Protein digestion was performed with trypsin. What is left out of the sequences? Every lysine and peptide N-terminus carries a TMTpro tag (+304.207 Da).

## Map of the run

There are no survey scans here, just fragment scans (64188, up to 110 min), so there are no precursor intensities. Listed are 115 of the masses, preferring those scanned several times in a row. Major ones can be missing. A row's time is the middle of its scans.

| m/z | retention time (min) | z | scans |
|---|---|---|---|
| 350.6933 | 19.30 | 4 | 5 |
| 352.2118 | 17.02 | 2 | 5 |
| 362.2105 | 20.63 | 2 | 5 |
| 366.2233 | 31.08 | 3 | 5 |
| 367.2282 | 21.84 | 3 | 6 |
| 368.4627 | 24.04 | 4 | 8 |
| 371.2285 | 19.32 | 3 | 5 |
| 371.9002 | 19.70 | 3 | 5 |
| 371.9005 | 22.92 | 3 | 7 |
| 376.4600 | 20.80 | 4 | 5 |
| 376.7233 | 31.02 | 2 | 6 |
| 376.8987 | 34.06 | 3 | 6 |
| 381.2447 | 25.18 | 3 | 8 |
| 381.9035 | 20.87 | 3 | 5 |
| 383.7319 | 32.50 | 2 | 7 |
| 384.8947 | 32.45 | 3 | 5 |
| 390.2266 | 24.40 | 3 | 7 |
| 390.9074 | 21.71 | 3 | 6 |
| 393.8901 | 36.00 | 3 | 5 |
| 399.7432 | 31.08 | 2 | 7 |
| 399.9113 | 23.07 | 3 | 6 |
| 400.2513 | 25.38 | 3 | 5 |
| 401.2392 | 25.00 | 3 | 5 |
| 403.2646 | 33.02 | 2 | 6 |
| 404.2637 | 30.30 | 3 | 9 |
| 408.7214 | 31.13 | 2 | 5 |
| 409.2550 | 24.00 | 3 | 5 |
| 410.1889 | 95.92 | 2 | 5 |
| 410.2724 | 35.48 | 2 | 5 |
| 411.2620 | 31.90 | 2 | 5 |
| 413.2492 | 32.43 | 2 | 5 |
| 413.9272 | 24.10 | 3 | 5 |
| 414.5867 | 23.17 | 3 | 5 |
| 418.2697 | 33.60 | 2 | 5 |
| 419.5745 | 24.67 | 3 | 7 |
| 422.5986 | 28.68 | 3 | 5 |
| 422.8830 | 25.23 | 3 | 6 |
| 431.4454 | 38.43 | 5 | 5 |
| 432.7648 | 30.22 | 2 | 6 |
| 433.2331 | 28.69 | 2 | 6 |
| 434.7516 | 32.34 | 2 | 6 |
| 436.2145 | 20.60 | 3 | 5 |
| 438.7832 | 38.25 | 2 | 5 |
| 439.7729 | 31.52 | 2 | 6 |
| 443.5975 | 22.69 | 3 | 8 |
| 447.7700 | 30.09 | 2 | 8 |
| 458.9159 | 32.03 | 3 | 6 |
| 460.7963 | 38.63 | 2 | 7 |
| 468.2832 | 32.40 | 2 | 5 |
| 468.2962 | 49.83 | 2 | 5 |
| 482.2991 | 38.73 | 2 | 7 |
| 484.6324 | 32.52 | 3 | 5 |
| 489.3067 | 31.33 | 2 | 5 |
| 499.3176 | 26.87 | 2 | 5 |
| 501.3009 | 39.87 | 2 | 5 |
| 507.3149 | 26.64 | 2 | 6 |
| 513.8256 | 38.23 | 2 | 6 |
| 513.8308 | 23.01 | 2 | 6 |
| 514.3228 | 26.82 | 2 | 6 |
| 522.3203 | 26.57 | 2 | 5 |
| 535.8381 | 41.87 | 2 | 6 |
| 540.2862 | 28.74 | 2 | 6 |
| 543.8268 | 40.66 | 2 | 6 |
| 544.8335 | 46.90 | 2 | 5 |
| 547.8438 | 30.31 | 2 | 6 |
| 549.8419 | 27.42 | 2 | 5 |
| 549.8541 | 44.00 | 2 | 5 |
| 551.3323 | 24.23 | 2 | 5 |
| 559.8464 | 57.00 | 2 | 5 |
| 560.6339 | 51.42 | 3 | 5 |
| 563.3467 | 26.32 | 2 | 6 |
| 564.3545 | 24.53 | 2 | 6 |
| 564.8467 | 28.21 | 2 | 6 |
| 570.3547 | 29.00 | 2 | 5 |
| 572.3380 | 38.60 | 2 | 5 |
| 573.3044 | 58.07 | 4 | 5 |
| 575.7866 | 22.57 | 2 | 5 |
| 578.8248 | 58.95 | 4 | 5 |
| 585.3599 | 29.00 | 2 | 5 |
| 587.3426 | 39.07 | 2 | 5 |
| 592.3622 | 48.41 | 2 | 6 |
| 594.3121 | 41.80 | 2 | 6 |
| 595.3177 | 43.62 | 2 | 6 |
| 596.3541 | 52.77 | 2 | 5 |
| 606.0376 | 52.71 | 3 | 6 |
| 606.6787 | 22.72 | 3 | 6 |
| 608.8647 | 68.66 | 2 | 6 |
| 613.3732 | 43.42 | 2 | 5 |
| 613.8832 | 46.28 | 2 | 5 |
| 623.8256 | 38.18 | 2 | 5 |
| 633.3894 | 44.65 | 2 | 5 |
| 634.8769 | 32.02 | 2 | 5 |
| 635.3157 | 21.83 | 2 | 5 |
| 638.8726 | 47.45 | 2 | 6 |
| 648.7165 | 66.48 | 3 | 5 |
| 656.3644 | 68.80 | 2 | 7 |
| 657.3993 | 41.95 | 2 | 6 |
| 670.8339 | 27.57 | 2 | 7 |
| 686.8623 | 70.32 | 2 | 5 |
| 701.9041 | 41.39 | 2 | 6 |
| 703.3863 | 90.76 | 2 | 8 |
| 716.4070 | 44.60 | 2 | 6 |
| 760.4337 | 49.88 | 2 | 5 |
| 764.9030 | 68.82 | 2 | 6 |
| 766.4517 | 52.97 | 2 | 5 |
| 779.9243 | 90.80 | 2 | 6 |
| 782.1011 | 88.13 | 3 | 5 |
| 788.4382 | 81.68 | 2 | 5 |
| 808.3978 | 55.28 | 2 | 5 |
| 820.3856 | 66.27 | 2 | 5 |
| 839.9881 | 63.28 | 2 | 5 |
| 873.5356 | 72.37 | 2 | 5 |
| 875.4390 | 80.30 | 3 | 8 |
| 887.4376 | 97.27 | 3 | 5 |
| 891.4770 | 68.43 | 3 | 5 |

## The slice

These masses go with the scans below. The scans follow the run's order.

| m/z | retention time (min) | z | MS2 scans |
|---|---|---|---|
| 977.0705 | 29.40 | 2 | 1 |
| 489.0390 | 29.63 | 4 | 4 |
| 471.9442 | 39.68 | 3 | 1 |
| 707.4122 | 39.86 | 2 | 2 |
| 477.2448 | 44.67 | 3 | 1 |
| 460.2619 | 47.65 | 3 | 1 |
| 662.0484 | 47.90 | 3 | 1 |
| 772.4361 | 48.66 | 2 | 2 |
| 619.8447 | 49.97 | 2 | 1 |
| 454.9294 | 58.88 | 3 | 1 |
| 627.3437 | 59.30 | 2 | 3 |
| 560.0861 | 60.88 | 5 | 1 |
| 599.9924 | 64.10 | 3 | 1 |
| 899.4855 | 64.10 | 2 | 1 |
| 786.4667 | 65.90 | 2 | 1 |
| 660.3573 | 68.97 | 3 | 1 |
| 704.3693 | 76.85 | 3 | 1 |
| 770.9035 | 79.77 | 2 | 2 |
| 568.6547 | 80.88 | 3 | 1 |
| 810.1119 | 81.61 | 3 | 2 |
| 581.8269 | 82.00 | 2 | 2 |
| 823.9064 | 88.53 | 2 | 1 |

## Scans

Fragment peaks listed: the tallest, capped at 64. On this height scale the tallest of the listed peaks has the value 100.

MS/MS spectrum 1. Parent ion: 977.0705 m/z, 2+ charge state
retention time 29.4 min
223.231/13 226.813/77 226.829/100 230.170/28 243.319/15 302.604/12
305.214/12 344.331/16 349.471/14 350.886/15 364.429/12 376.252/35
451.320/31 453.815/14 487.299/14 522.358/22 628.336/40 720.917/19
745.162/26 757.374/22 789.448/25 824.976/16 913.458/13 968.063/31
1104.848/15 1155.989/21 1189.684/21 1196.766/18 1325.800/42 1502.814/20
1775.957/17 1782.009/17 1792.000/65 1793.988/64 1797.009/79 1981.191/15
First choice: AHDEKNQAK
Certainty: very high
Lower-ranked matches: nothing close
Assignments:
  305.214 cleaved tag
  376.252 b_1
  451.320 y_1
  522.358 y_2
  628.336 b_3
  720.917 y_7 2+
  757.374 b_4
  789.448 y_8 2+
  968.063 prec-H2O 2+
  1189.684 b_5
  1196.766 y_5
  1325.800 y_6
  1502.814 b_8

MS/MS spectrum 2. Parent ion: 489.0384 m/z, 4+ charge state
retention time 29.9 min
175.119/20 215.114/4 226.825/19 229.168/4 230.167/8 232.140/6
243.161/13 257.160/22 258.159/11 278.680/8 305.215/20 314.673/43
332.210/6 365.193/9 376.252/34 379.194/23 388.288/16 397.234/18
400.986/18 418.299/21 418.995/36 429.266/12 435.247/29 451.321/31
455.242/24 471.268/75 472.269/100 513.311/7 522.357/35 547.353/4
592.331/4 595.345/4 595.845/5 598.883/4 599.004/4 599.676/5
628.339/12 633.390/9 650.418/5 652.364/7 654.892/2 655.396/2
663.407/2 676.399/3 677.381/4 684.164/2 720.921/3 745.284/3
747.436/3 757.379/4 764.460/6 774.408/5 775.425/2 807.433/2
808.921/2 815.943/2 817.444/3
Same neutral mass as scan 1, at another charge and at about the same time. Recurring here: scan 1's b_1, b_3, b_4, y_1, y_2 and y_7 2+.
First choice: AHDEKNQAK
Certainty: very high
Lower-ranked matches: nothing close
Assignments:
  257.160 b_2 2+
  305.215 cleaved tag
  314.673 b_3 2+
  376.252 b_1
  379.194 b_4 2+
  397.234 b_5 3+
  435.247 b_6 3+
  451.321 y_1
  513.311 b_2
  522.357 y_2
  595.345 b_5 2+
  595.845 b_5 2+ M+1
  598.883 y_5 2+
  628.339 b_3
  633.390 y_3-NH3
  650.418 y_3
  652.364 b_6 2+
  654.892 y_6-NH3 2+
  655.396 y_6-NH3 2+ M+1
  663.407 y_6 2+
  676.399 internal-EKN
  677.381 internal-DEK
  720.921 y_7 2+
  747.436 y_4-NH3
  757.379 b_4
  764.460 y_4

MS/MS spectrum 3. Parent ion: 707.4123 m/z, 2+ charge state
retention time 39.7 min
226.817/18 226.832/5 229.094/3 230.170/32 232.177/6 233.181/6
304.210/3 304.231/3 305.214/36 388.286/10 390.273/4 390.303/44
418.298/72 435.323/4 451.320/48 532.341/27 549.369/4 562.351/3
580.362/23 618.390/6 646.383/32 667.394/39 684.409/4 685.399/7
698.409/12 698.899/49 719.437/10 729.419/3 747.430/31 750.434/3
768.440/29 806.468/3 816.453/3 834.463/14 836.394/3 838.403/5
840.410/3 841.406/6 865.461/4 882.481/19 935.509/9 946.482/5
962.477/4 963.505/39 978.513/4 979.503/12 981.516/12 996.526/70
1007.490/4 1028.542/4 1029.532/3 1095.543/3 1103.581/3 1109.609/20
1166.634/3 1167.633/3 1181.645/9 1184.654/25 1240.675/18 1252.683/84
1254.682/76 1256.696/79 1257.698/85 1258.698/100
First choice: INNTSEK
Certainty: very high
Lower-ranked matches: nothing close
Assignments:
  229.094 internal-NN
  305.214 cleaved tag
  390.303 a_1
  418.298 b_1
  451.320 y_1
  532.341 b_2
  562.351 y_2-H2O
  580.362 y_2
  618.390 a_3
  646.383 b_3
  667.394 y_3
  698.409 prec-H2O 2+
  698.899 prec-NH3 2+
  719.437 a_4
  729.419 b_4-H2O
  747.430 b_4
  750.434 y_4-H2O
  768.440 y_4
  806.468 a_5
  816.453 b_5-H2O
  834.463 b_5
  865.461 y_5-NH3
  882.481 y_5
  935.509 a_6
  946.482 b_6-NH3
  963.505 b_6
  978.513 y_6-H2O
  979.503 y_6-NH3
  996.526 y_6

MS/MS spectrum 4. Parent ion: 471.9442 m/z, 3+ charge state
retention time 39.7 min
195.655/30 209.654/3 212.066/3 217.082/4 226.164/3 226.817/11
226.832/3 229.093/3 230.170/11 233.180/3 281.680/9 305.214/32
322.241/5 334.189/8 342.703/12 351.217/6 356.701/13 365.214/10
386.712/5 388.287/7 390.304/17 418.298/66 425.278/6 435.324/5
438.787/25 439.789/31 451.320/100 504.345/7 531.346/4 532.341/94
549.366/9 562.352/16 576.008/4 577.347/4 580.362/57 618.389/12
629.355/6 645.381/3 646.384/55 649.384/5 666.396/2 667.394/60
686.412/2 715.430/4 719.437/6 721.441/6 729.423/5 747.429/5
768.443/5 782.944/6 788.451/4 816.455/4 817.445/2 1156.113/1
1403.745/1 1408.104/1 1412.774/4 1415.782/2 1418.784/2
The same neutral mass as scan 3, at another charge and at about the same time. Recurring here: scan 3's b_1, b_2, b_3, b_4, y_1, y_2, y_3 and y_4.
First choice: INNTSEK
Certainty: very high
Lower-ranked matches: nothing close
Assignments:
  217.082 internal-SE
  226.164 y_1 2+
  229.093 internal-NN
  281.680 y_2-H2O 2+
  305.214 cleaved tag
  390.304 a_1
  418.298 b_1
  451.320 y_1
  504.345 a_2
  532.341 b_2
  562.352 y_2-H2O
  580.362 y_2
  618.389 a_3
  629.355 b_3-NH3
  646.384 b_3
  649.384 y_3-H2O
  667.394 y_3
  719.437 a_4
  729.423 b_4-H2O
  747.429 b_4
  768.443 y_4
  816.455 b_5-H2O
  817.445 b_5-NH3

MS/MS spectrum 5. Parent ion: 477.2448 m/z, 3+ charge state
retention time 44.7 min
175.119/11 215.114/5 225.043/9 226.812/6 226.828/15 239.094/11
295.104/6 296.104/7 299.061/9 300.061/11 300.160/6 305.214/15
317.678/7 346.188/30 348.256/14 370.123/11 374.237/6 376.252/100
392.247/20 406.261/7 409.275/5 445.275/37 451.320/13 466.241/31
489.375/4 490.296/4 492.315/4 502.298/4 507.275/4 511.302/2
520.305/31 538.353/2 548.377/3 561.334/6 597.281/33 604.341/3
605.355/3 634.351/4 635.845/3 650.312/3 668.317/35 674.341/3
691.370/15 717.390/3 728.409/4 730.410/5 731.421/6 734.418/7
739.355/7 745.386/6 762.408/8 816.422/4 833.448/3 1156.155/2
First choice: SQNGAAMSFGR
Certainty: very high
Lower-ranked matches: nothing close
Assignments:
  175.119 y_1
  215.114 y_2-NH3
  305.214 cleaved tag
  392.247 b_1
  466.241 y_4
  492.315 a_2
  502.298 b_2-H2O
  520.305 b_2
  597.281 y_5
  634.351 b_3
  650.312 y_6-H2O
  668.317 y_6
  674.341 b_4-NH3
  691.370 b_4
  739.355 y_7
  745.386 b_5-NH3
  762.408 b_5
  816.422 b_6-NH3
  833.448 b_6

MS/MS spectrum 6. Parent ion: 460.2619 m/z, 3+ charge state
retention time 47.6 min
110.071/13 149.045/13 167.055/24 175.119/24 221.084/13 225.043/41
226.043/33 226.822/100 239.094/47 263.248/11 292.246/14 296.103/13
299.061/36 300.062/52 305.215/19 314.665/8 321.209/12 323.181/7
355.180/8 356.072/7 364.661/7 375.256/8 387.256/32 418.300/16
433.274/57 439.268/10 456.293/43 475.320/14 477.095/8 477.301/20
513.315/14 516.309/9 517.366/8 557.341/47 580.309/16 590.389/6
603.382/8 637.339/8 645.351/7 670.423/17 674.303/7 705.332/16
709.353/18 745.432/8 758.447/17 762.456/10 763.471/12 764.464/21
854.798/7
First choice: QM(+15.99)EITPAIR
Certainty: very high
Lower-ranked matches: nothing close
Assignments:
  175.119 y_1
  305.215 cleaved tag
  433.274 b_1
  439.268 y_4-NH3
  456.293 y_4
  516.309 b_2-CH4SO
  557.341 y_5
  580.309 b_2
  645.351 b_3-CH4SO
  670.423 y_6
  709.353 b_3

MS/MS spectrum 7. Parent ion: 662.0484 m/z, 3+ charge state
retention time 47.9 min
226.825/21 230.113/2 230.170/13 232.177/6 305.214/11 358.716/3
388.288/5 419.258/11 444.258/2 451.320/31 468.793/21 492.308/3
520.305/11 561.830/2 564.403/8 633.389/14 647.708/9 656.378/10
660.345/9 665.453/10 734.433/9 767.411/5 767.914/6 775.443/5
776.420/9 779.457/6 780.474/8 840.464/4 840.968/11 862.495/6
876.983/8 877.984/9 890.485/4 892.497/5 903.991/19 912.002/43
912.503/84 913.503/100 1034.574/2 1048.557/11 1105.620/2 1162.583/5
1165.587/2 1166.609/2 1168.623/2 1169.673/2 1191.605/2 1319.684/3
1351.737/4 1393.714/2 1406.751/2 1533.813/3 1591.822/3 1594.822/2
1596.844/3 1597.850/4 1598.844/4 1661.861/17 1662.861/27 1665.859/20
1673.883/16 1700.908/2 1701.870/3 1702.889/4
First choice: NTLTQADRDTIK
Certainty: very high
Lower-ranked matches: nothing close
Assignments:
  305.214 cleaved tag
  419.258 b_1
  451.320 y_1
  468.793 y_5 2+
  492.308 a_2
  520.305 b_2
  561.830 y_7 2+
  564.403 y_2
  633.389 b_3
  656.378 prec-NH3 3+
  660.345 b_9 2+
  665.453 y_3
  734.433 b_4
  767.411 b_11 2+
  767.914 b_11 2+ M+1
  780.474 y_4
  862.495 b_5
  1034.574 y_6-NH3
  1048.557 b_7
  1105.620 y_7-NH3
  1319.684 b_9
  1351.737 y_9
  1533.813 b_11

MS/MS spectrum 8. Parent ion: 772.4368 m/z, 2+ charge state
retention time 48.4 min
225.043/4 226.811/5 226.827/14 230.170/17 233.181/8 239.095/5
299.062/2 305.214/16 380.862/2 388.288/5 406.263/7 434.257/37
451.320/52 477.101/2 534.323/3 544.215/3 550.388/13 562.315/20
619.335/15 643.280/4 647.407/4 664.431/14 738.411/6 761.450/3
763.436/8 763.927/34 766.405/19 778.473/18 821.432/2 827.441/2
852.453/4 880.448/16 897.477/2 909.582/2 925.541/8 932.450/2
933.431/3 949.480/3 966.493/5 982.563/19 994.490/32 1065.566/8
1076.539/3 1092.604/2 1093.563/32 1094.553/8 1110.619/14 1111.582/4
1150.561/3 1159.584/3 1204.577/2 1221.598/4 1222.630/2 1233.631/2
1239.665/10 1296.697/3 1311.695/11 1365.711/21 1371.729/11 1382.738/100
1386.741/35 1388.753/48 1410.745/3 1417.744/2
First choice: EQGFNNVK
Certainty: very high
Lower-ranked matches: nothing close
Assignments:
  305.214 cleaved tag
  406.263 a_1
  434.257 b_1
  451.320 y_1
  534.323 a_2
  550.388 y_2
  562.315 b_2
  619.335 b_3
  647.407 y_3-NH3
  664.431 y_3
  738.411 a_4
  761.450 y_4-NH3
  763.436 prec-H2O 2+
  763.927 prec-NH3 2+
  766.405 b_4
  778.473 y_4
  852.453 a_5
  880.448 b_5
  925.541 y_5
  966.493 a_6
  982.563 y_6
  994.490 b_6
  1065.566 a_7
  1076.539 b_7-NH3
  1093.563 b_7
  1110.619 y_7

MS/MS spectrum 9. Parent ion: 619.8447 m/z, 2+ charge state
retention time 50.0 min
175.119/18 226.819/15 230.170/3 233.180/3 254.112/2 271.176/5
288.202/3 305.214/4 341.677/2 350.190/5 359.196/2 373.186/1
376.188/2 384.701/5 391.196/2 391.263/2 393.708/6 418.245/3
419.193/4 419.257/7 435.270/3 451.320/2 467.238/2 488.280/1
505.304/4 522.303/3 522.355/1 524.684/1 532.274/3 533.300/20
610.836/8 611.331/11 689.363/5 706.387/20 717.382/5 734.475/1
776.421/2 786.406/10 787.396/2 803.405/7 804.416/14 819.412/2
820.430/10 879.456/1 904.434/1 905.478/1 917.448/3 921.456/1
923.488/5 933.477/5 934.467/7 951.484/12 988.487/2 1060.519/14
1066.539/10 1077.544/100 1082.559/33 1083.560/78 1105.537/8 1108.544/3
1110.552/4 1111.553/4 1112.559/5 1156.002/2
First choice: NNPSSFIR
Certainty: very high
Lower-ranked matches: nothing close
Assignments:
  175.119 y_1
  271.176 y_2-NH3
  288.202 y_2
  305.214 cleaved tag
  391.263 a_1
  418.245 y_3-NH3
  419.193 internal-PSSF
  419.257 b_1
  435.270 y_3
  505.304 a_2
  522.303 y_4
  532.274 internal-PSSFI
  533.300 b_2
  610.836 prec-H2O 2+
  611.331 prec-NH3 2+
  689.363 y_6-NH3
  706.387 y_6
  717.382 b_4
  776.421 a_5
  786.406 b_5-H2O
  787.396 b_5-NH3
  803.405 y_7-NH3
  804.416 b_5
  820.430 y_7
  923.488 a_6
  933.477 b_6-H2O
  951.484 b_6

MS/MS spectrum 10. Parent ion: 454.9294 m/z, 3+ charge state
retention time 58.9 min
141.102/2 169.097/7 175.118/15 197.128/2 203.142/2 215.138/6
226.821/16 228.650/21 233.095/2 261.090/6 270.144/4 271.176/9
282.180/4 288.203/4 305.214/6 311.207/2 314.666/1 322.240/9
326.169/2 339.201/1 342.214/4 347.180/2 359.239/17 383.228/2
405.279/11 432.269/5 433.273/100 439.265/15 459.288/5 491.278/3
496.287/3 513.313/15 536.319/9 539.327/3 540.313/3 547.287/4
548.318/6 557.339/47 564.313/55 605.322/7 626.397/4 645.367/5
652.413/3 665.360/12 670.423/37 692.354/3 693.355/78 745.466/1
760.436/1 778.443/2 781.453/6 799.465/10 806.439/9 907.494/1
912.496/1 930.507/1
Relative to scan 6, this peptide measures about 16.00 Da lighter. Recurring here: scan 6's b_1, y_1, y_5 and y_6. Shifted by that mass: that scan's b_2 to 564.313, b_3 to 693.355.
First choice: QMEITPAIR
Certainty: very high
Lower-ranked matches: nothing close
Assignments:
  141.102 internal-PA-CO
  169.097 internal-PA
  175.118 y_1
  197.128 internal-IT-H2O
  215.138 internal-IT
  228.650 y_4 2+
  233.095 internal-ME-CO
  261.090 internal-ME
  270.144 internal-TPA
  271.176 y_2-NH3
  282.180 internal-PAI
  288.203 y_2
  305.214 cleaved tag
  342.214 y_3-NH3
  359.239 y_3
  383.228 internal-ITPA
  405.279 a_1
  433.273 b_1
  439.265 y_4-NH3
  536.319 a_2
  539.327 y_5-H2O
  540.313 y_5-NH3
  547.287 b_2-NH3
  557.339 y_5
  564.313 b_2
  652.413 y_6-H2O
  665.360 a_3
  670.423 y_6
  693.355 b_3
  778.443 a_4
  781.453 y_7-H2O
  799.465 y_7
  806.439 b_4
  907.494 b_5
  912.496 y_8-H2O
  930.507 y_8

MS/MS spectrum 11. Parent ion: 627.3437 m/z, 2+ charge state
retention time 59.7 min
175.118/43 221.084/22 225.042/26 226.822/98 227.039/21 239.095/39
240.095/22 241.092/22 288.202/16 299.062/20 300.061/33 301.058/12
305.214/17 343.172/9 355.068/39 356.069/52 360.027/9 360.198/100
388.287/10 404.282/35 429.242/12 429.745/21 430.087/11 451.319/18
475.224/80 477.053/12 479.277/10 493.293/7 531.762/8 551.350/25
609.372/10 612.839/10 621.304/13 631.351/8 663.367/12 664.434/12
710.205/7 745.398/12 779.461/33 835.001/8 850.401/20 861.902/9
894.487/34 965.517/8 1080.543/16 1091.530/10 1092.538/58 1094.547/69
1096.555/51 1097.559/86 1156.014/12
First choice: VFLDDANR
Certainty: very high
Lower-ranked matches: nothing close
Assignments:
  175.118 y_1
  305.214 cleaved tag
  343.172 y_3-NH3
  360.198 y_3
  404.282 b_1
  475.224 y_4
  551.350 b_2
  664.434 b_3
  779.461 b_4
  850.401 y_7
  894.487 b_5
  965.517 b_6

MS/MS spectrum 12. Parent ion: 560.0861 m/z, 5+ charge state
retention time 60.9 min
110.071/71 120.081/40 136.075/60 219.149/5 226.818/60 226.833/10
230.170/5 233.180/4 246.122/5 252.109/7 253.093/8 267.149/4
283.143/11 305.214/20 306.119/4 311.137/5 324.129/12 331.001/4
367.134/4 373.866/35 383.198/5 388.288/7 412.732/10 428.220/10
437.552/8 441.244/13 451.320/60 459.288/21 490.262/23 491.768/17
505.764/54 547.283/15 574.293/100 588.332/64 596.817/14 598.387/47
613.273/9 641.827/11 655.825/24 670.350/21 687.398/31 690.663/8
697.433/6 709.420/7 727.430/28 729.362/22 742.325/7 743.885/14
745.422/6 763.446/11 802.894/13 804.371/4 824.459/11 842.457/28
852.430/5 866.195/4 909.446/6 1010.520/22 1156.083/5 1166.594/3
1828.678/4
First choice: PGEVHGEHYFFVNHDEFK
Certainty: very high
Lower-ranked matches: nothing close
Assignments:
  110.071 immonium H
  120.081 immonium F
  136.075 immonium Y
  252.109 internal-NH
  253.093 internal-HD
  283.143 internal-YF-CO
  305.214 cleaved tag
  306.119 internal-HGE-H2O
  311.137 internal-YF
  324.129 internal-HGE
  367.134 internal-NHD
  383.198 b_8 3+
  412.732 b_5 2+
  437.552 b_9 3+
  441.244 b_6 2+
  451.320 y_1
  459.288 b_2
  490.262 y_5 2+
  505.764 b_7 2+
  547.283 y_6 2+
  574.293 b_8 2+
  588.332 b_3
  596.817 y_7 2+
  598.387 y_2
  655.825 b_9 2+
  670.350 y_8 2+
  687.398 b_4
  690.663 b_15 3+
  709.420 y_3-H2O
  727.430 y_3
  729.362 b_10 2+
  743.885 y_9 2+
  802.894 b_11 2+
  824.459 b_5
  842.457 y_4
  852.430 b_12 2+
  909.446 b_13 2+
  1010.520 b_7

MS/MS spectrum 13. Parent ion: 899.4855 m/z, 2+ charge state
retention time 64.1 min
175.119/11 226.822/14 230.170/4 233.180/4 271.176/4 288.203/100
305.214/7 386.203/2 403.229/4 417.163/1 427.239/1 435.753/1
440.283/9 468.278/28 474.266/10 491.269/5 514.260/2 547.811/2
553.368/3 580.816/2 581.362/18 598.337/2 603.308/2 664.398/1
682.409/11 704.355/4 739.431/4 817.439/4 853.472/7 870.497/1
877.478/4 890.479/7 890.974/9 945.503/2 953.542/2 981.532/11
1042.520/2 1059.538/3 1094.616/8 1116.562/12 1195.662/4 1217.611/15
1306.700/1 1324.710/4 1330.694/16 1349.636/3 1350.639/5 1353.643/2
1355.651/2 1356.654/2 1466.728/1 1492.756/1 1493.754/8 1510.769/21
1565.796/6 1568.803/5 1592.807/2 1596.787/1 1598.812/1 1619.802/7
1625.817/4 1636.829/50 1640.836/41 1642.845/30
First choice: YLTGNQLTEADIR
Certainty: very high
Lower-ranked matches: nothing close
Assignments:
  175.119 y_1
  271.176 y_2-NH3
  288.203 y_2
  305.214 cleaved tag
  386.203 y_3-NH3
  403.229 y_3
  417.163 internal-TEAD
  440.283 a_1
  468.278 b_1
  474.266 y_4
  553.368 a_2
  581.362 b_2
  603.308 y_5
  664.398 b_3-H2O
  682.409 b_3
  704.355 y_6
  739.431 b_4
  817.439 y_7
  853.472 b_5
  890.479 prec-H2O 2+
  890.974 prec-NH3 2+
  945.503 y_8
  953.542 a_6
  981.532 b_6
  1042.520 y_9-NH3
  1059.538 y_9
  1094.616 b_7
  1116.562 y_10
  1195.662 b_8
  1217.611 y_11
  1306.700 b_9-H2O
  1324.710 b_9
  1330.694 y_12
  1492.756 b_11-H2O
  1493.754 b_11-NH3
  1510.769 b_11

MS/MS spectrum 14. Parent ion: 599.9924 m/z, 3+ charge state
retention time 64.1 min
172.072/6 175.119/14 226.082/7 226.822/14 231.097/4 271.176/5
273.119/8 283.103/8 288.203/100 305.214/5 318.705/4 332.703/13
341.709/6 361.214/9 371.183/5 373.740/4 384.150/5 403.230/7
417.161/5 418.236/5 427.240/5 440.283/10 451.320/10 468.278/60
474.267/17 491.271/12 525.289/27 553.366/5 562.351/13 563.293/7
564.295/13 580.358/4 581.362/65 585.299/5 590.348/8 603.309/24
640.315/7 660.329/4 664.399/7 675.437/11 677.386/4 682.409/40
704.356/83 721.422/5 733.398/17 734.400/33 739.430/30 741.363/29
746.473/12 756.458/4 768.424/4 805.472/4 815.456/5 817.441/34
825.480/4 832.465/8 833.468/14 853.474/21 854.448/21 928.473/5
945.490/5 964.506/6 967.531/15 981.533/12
Same neutral mass as scan 13, at another charge and at about the same time. The peaks in common include that scan's b_6, y_1, y_2, y_3, y_4, y_5, y_6 and y_7.
First choice: YLTGNQLTEADIR
Certainty: very high
Lower-ranked matches: nothing close
Assignments:
  172.072 internal-GN
  175.119 y_1
  231.097 internal-TE
  271.176 y_2-NH3
  273.119 internal-TGN
  288.203 y_2
  305.214 cleaved tag
  403.230 y_3
  417.161 internal-TEAD
  440.283 a_1
  468.278 b_1
  474.267 y_4
  553.366 a_2
  581.362 b_2
  585.299 y_5-H2O
  603.309 y_5
  664.399 b_3-H2O
  682.409 b_3
  704.356 y_6
  721.422 b_4-H2O
  739.430 b_4
  817.441 y_7
  825.480 a_5
  853.474 b_5
  928.473 y_8-NH3
  964.506 b_6-NH3
  981.533 b_6
Another precursor seems to contribute: DSGLGVLITDHNVR (3+, m/z 600.67): y_4 525.289, b_3 564.295, y_5 640.315, b_5 734.400, y_6 741.363, b_6 833.468, y_7 854.448, y_8 967.531

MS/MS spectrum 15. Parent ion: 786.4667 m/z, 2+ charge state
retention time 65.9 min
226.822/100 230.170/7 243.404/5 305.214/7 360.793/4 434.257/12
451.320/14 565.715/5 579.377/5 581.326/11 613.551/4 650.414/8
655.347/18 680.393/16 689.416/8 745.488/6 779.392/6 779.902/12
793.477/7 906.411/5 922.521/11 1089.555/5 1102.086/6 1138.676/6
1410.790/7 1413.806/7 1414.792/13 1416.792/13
First choice: EFVIEAQK
Certainty: very high
Lower-ranked matches: nothing close
Assignments:
  305.214 cleaved tag
  434.257 b_1
  451.320 y_1
  579.377 y_2
  581.326 b_2
  650.414 y_3
  680.393 b_3
  793.477 b_4
  922.521 b_5
  1138.676 y_7

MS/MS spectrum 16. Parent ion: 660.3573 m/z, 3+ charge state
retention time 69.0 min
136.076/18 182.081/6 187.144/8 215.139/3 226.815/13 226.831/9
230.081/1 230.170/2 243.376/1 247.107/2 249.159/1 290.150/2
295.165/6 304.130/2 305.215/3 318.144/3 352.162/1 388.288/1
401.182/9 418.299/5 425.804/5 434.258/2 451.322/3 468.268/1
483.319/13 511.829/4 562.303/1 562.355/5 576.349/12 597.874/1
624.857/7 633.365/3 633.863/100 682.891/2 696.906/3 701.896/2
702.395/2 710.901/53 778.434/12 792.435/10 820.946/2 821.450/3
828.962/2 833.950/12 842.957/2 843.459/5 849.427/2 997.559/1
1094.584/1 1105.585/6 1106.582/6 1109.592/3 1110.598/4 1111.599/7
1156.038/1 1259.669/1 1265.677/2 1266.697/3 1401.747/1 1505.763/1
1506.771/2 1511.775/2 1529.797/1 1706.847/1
First choice: LKDGEDPGYTLY
Certainty: very high
Lower-ranked matches: nothing close
Assignments:
  136.076 immonium Y
  182.081 y_1
  187.144 internal-TL-CO
  215.139 internal-TL
  295.165 y_2
  305.215 cleaved tag
  318.144 internal-PGY
  418.299 b_1
  425.804 b_2 2+
  483.319 b_3 2+
  511.829 b_4 2+
  576.349 b_5 2+
  624.857 b_6-H2O 2+
  633.863 b_6 2+
  701.896 b_8-H2O 2+
  702.395 b_8-H2O 2+ M+1
  710.901 b_8 2+
  792.435 b_9 2+
  833.950 b_10-H2O 2+
  842.957 b_10 2+

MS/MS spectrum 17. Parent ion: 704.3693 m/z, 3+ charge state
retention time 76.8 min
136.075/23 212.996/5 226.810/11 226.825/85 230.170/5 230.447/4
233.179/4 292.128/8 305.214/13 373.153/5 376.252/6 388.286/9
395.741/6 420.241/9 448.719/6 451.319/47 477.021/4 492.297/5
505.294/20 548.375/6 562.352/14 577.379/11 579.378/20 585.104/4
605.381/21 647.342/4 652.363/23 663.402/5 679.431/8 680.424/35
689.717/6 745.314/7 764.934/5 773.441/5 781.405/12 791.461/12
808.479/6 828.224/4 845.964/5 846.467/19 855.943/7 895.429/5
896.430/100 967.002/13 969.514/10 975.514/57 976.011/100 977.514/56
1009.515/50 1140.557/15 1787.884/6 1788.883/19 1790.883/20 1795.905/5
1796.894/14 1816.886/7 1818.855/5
First choice: AEFEDLMYQTQK
Certainty: very high
Lower-ranked matches: nothing close
Assignments:
  136.075 immonium Y
  305.214 cleaved tag
  376.252 b_1
  395.741 y_4-H2O 2+
  451.319 y_1
  505.294 b_2
  562.352 y_2-NH3
  579.378 y_2
  652.363 b_3
  663.402 y_3-NH3
  680.424 y_3
  781.405 b_4
  791.461 y_4-NH3
  808.479 y_4
  896.430 b_5
  1009.515 b_6
  1140.557 b_7

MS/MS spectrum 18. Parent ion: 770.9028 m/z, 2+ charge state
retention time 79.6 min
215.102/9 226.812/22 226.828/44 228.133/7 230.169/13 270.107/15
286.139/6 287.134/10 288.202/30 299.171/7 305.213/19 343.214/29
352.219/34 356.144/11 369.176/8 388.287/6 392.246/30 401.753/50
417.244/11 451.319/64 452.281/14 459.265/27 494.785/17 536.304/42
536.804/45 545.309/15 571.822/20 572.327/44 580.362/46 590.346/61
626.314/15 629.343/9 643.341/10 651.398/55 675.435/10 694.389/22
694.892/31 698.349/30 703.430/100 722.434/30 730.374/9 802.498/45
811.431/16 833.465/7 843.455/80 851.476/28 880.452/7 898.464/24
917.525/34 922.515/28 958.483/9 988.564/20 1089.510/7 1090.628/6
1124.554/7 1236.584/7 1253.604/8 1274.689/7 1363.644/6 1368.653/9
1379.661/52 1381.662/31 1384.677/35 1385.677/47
First choice: FMDLSPEELR
Certainty: very high
Lower-ranked matches: nothing close
Assignments:
  288.202 y_2
  305.213 cleaved tag
  417.244 y_3
  452.281 b_1
  626.314 y_5-NH3
  643.341 y_5
  698.349 b_3
  730.374 y_6
  811.431 b_4
  843.455 y_7
  880.452 b_5-H2O
  898.464 b_5
  958.483 y_8
  1124.554 b_7
  1253.604 b_8
Another precursor seems to contribute: SPTIVDATANLAEAAEK (3+, m/z 770.43): y_1 451.319, y_2 580.362, b_3 590.346, y_3 651.398, b_4 703.430, y_4 722.434, b_5 802.498, y_5 851.476, b_6 917.525, y_6 922.515, b_7 988.564, b_10 1274.689

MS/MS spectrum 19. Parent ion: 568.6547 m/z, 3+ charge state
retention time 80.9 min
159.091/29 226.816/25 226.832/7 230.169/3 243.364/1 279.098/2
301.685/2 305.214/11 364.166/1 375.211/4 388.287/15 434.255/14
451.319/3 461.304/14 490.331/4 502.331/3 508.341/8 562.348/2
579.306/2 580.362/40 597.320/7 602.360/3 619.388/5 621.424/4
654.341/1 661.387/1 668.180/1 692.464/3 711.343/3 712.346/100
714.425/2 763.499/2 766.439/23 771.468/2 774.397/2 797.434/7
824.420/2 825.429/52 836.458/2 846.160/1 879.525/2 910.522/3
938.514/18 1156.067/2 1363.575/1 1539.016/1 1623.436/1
First choice: EYDLLWKE
Certainty: very high
Lower-ranked matches: nothing close
Assignments:
  159.091 immonium W
  279.098 internal-YD
  305.214 cleaved tag
  375.211 y_3-NH3 2+
  434.255 b_1
  562.348 y_2-H2O
  579.306 b_2-H2O
  580.362 y_2
  597.320 b_2
  619.388 internal-WK
  712.346 b_3
  766.439 y_3
  797.434 a_4
  825.429 b_4
  879.525 y_4
  910.522 a_5
  938.514 b_5

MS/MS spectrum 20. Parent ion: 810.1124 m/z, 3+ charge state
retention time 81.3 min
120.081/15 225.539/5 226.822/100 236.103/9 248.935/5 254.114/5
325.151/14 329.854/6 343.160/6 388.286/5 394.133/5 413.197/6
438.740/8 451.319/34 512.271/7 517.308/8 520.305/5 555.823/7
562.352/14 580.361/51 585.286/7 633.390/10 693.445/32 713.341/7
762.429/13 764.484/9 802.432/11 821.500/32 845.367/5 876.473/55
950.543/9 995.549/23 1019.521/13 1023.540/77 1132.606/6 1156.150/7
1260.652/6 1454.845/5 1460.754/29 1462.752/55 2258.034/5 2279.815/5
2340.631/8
First choice: AGSLEGGFPSSALEGAIEK
Certainty: very high
Lower-ranked matches: nothing close
Assignments:
  120.081 immonium F
  343.160 internal-PSSA
  451.319 y_1
  520.305 b_3
  562.352 y_2-H2O
  580.361 y_2
  585.286 internal-PSSALE
  633.390 b_4
  693.445 y_3
  762.429 b_5
  764.484 y_4
  821.500 y_5
  876.473 b_7
  950.543 y_6
  995.549 a_8
  1023.540 b_8
  1460.754 b_13-H2O

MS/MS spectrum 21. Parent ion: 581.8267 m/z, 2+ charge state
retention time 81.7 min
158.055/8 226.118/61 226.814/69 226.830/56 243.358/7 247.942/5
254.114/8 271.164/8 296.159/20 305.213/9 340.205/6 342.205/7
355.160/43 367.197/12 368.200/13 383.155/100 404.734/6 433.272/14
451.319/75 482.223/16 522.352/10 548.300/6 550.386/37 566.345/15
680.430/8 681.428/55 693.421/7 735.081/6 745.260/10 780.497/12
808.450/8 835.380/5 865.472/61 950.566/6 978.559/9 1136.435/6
First choice: not identified

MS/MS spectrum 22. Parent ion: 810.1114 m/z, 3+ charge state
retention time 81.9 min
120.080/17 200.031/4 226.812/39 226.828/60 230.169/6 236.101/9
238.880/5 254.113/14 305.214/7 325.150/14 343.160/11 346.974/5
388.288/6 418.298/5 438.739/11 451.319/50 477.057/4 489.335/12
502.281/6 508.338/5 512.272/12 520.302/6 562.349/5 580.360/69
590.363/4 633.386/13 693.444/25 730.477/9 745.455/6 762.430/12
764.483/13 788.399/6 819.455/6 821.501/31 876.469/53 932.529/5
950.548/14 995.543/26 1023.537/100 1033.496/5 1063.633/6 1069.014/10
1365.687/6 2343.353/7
The same precursor as scan 20. Shared peaks include scan 20's b_7, b_8, y_1, y_2, y_3, y_4, y_5 and y_6.
First choice: AGSLEGGFPSSALEGAIEK
Certainty: very high
Lower-ranked matches: nothing close
Assignments:
  120.080 immonium F
  305.214 cleaved tag
  343.160 internal-PSSA
  451.319 y_1
  520.302 b_3
  562.349 y_2-H2O
  580.360 y_2
  633.386 b_4
  693.444 y_3
  762.430 b_5
  764.483 y_4
  819.455 b_6
  821.501 y_5
  876.469 b_7
  932.529 y_6-H2O
  950.548 y_6
  995.543 a_8
  1023.537 b_8
  1063.633 y_7
  1365.687 b_12

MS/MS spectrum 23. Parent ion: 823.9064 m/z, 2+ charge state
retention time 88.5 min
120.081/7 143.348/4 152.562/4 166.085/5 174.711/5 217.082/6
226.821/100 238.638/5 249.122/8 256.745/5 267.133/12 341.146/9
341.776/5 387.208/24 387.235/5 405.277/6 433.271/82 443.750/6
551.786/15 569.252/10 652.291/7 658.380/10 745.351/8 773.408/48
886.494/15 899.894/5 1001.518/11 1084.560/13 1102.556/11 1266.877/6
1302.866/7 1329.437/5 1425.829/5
First choice: QPQDIDTMFTF
Certainty: very high
Lower-ranked matches: nothing close
Assignments:
  120.081 immonium F
  166.085 y_1
  217.082 internal-DT
  249.122 y_2-H2O
  267.133 y_2
  341.146 internal-PQD
  405.277 a_1
  433.271 b_1
  569.252 internal-PQDID
  658.380 b_3
  773.408 b_4
  886.494 b_5
  1001.518 b_6
  1084.560 b_7-H2O
  1102.556 b_7

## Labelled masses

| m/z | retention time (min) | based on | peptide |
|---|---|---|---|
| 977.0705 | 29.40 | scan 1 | AHDEKNQAK |
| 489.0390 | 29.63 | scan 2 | AHDEKNQAK |
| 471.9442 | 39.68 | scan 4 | INNTSEK |
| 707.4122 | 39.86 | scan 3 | INNTSEK |
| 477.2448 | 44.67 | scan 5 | SQNGAAMSFGR |
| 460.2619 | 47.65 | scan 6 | QM(+15.99)EITPAIR |
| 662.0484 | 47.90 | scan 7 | NTLTQADRDTIK |
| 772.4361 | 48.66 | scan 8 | EQGFNNVK |
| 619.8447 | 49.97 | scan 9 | NNPSSFIR |
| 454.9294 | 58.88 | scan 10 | QMEITPAIR |
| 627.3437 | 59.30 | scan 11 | VFLDDANR |
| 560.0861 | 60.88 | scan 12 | PGEVHGEHYFFVNHDEFK |
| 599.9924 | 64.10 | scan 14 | YLTGNQLTEADIR |
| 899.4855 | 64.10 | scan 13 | YLTGNQLTEADIR |
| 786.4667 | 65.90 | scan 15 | EFVIEAQK |
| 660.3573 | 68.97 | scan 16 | LKDGEDPGYTLY |
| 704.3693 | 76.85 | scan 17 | AEFEDLMYQTQK |
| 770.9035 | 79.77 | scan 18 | FMDLSPEELR |
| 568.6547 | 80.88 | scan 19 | EYDLLWKE |
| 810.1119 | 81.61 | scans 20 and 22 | AGSLEGGFPSSALEGAIEK |
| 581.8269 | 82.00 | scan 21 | unknown |
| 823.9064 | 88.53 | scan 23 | QPQDIDTMFTF |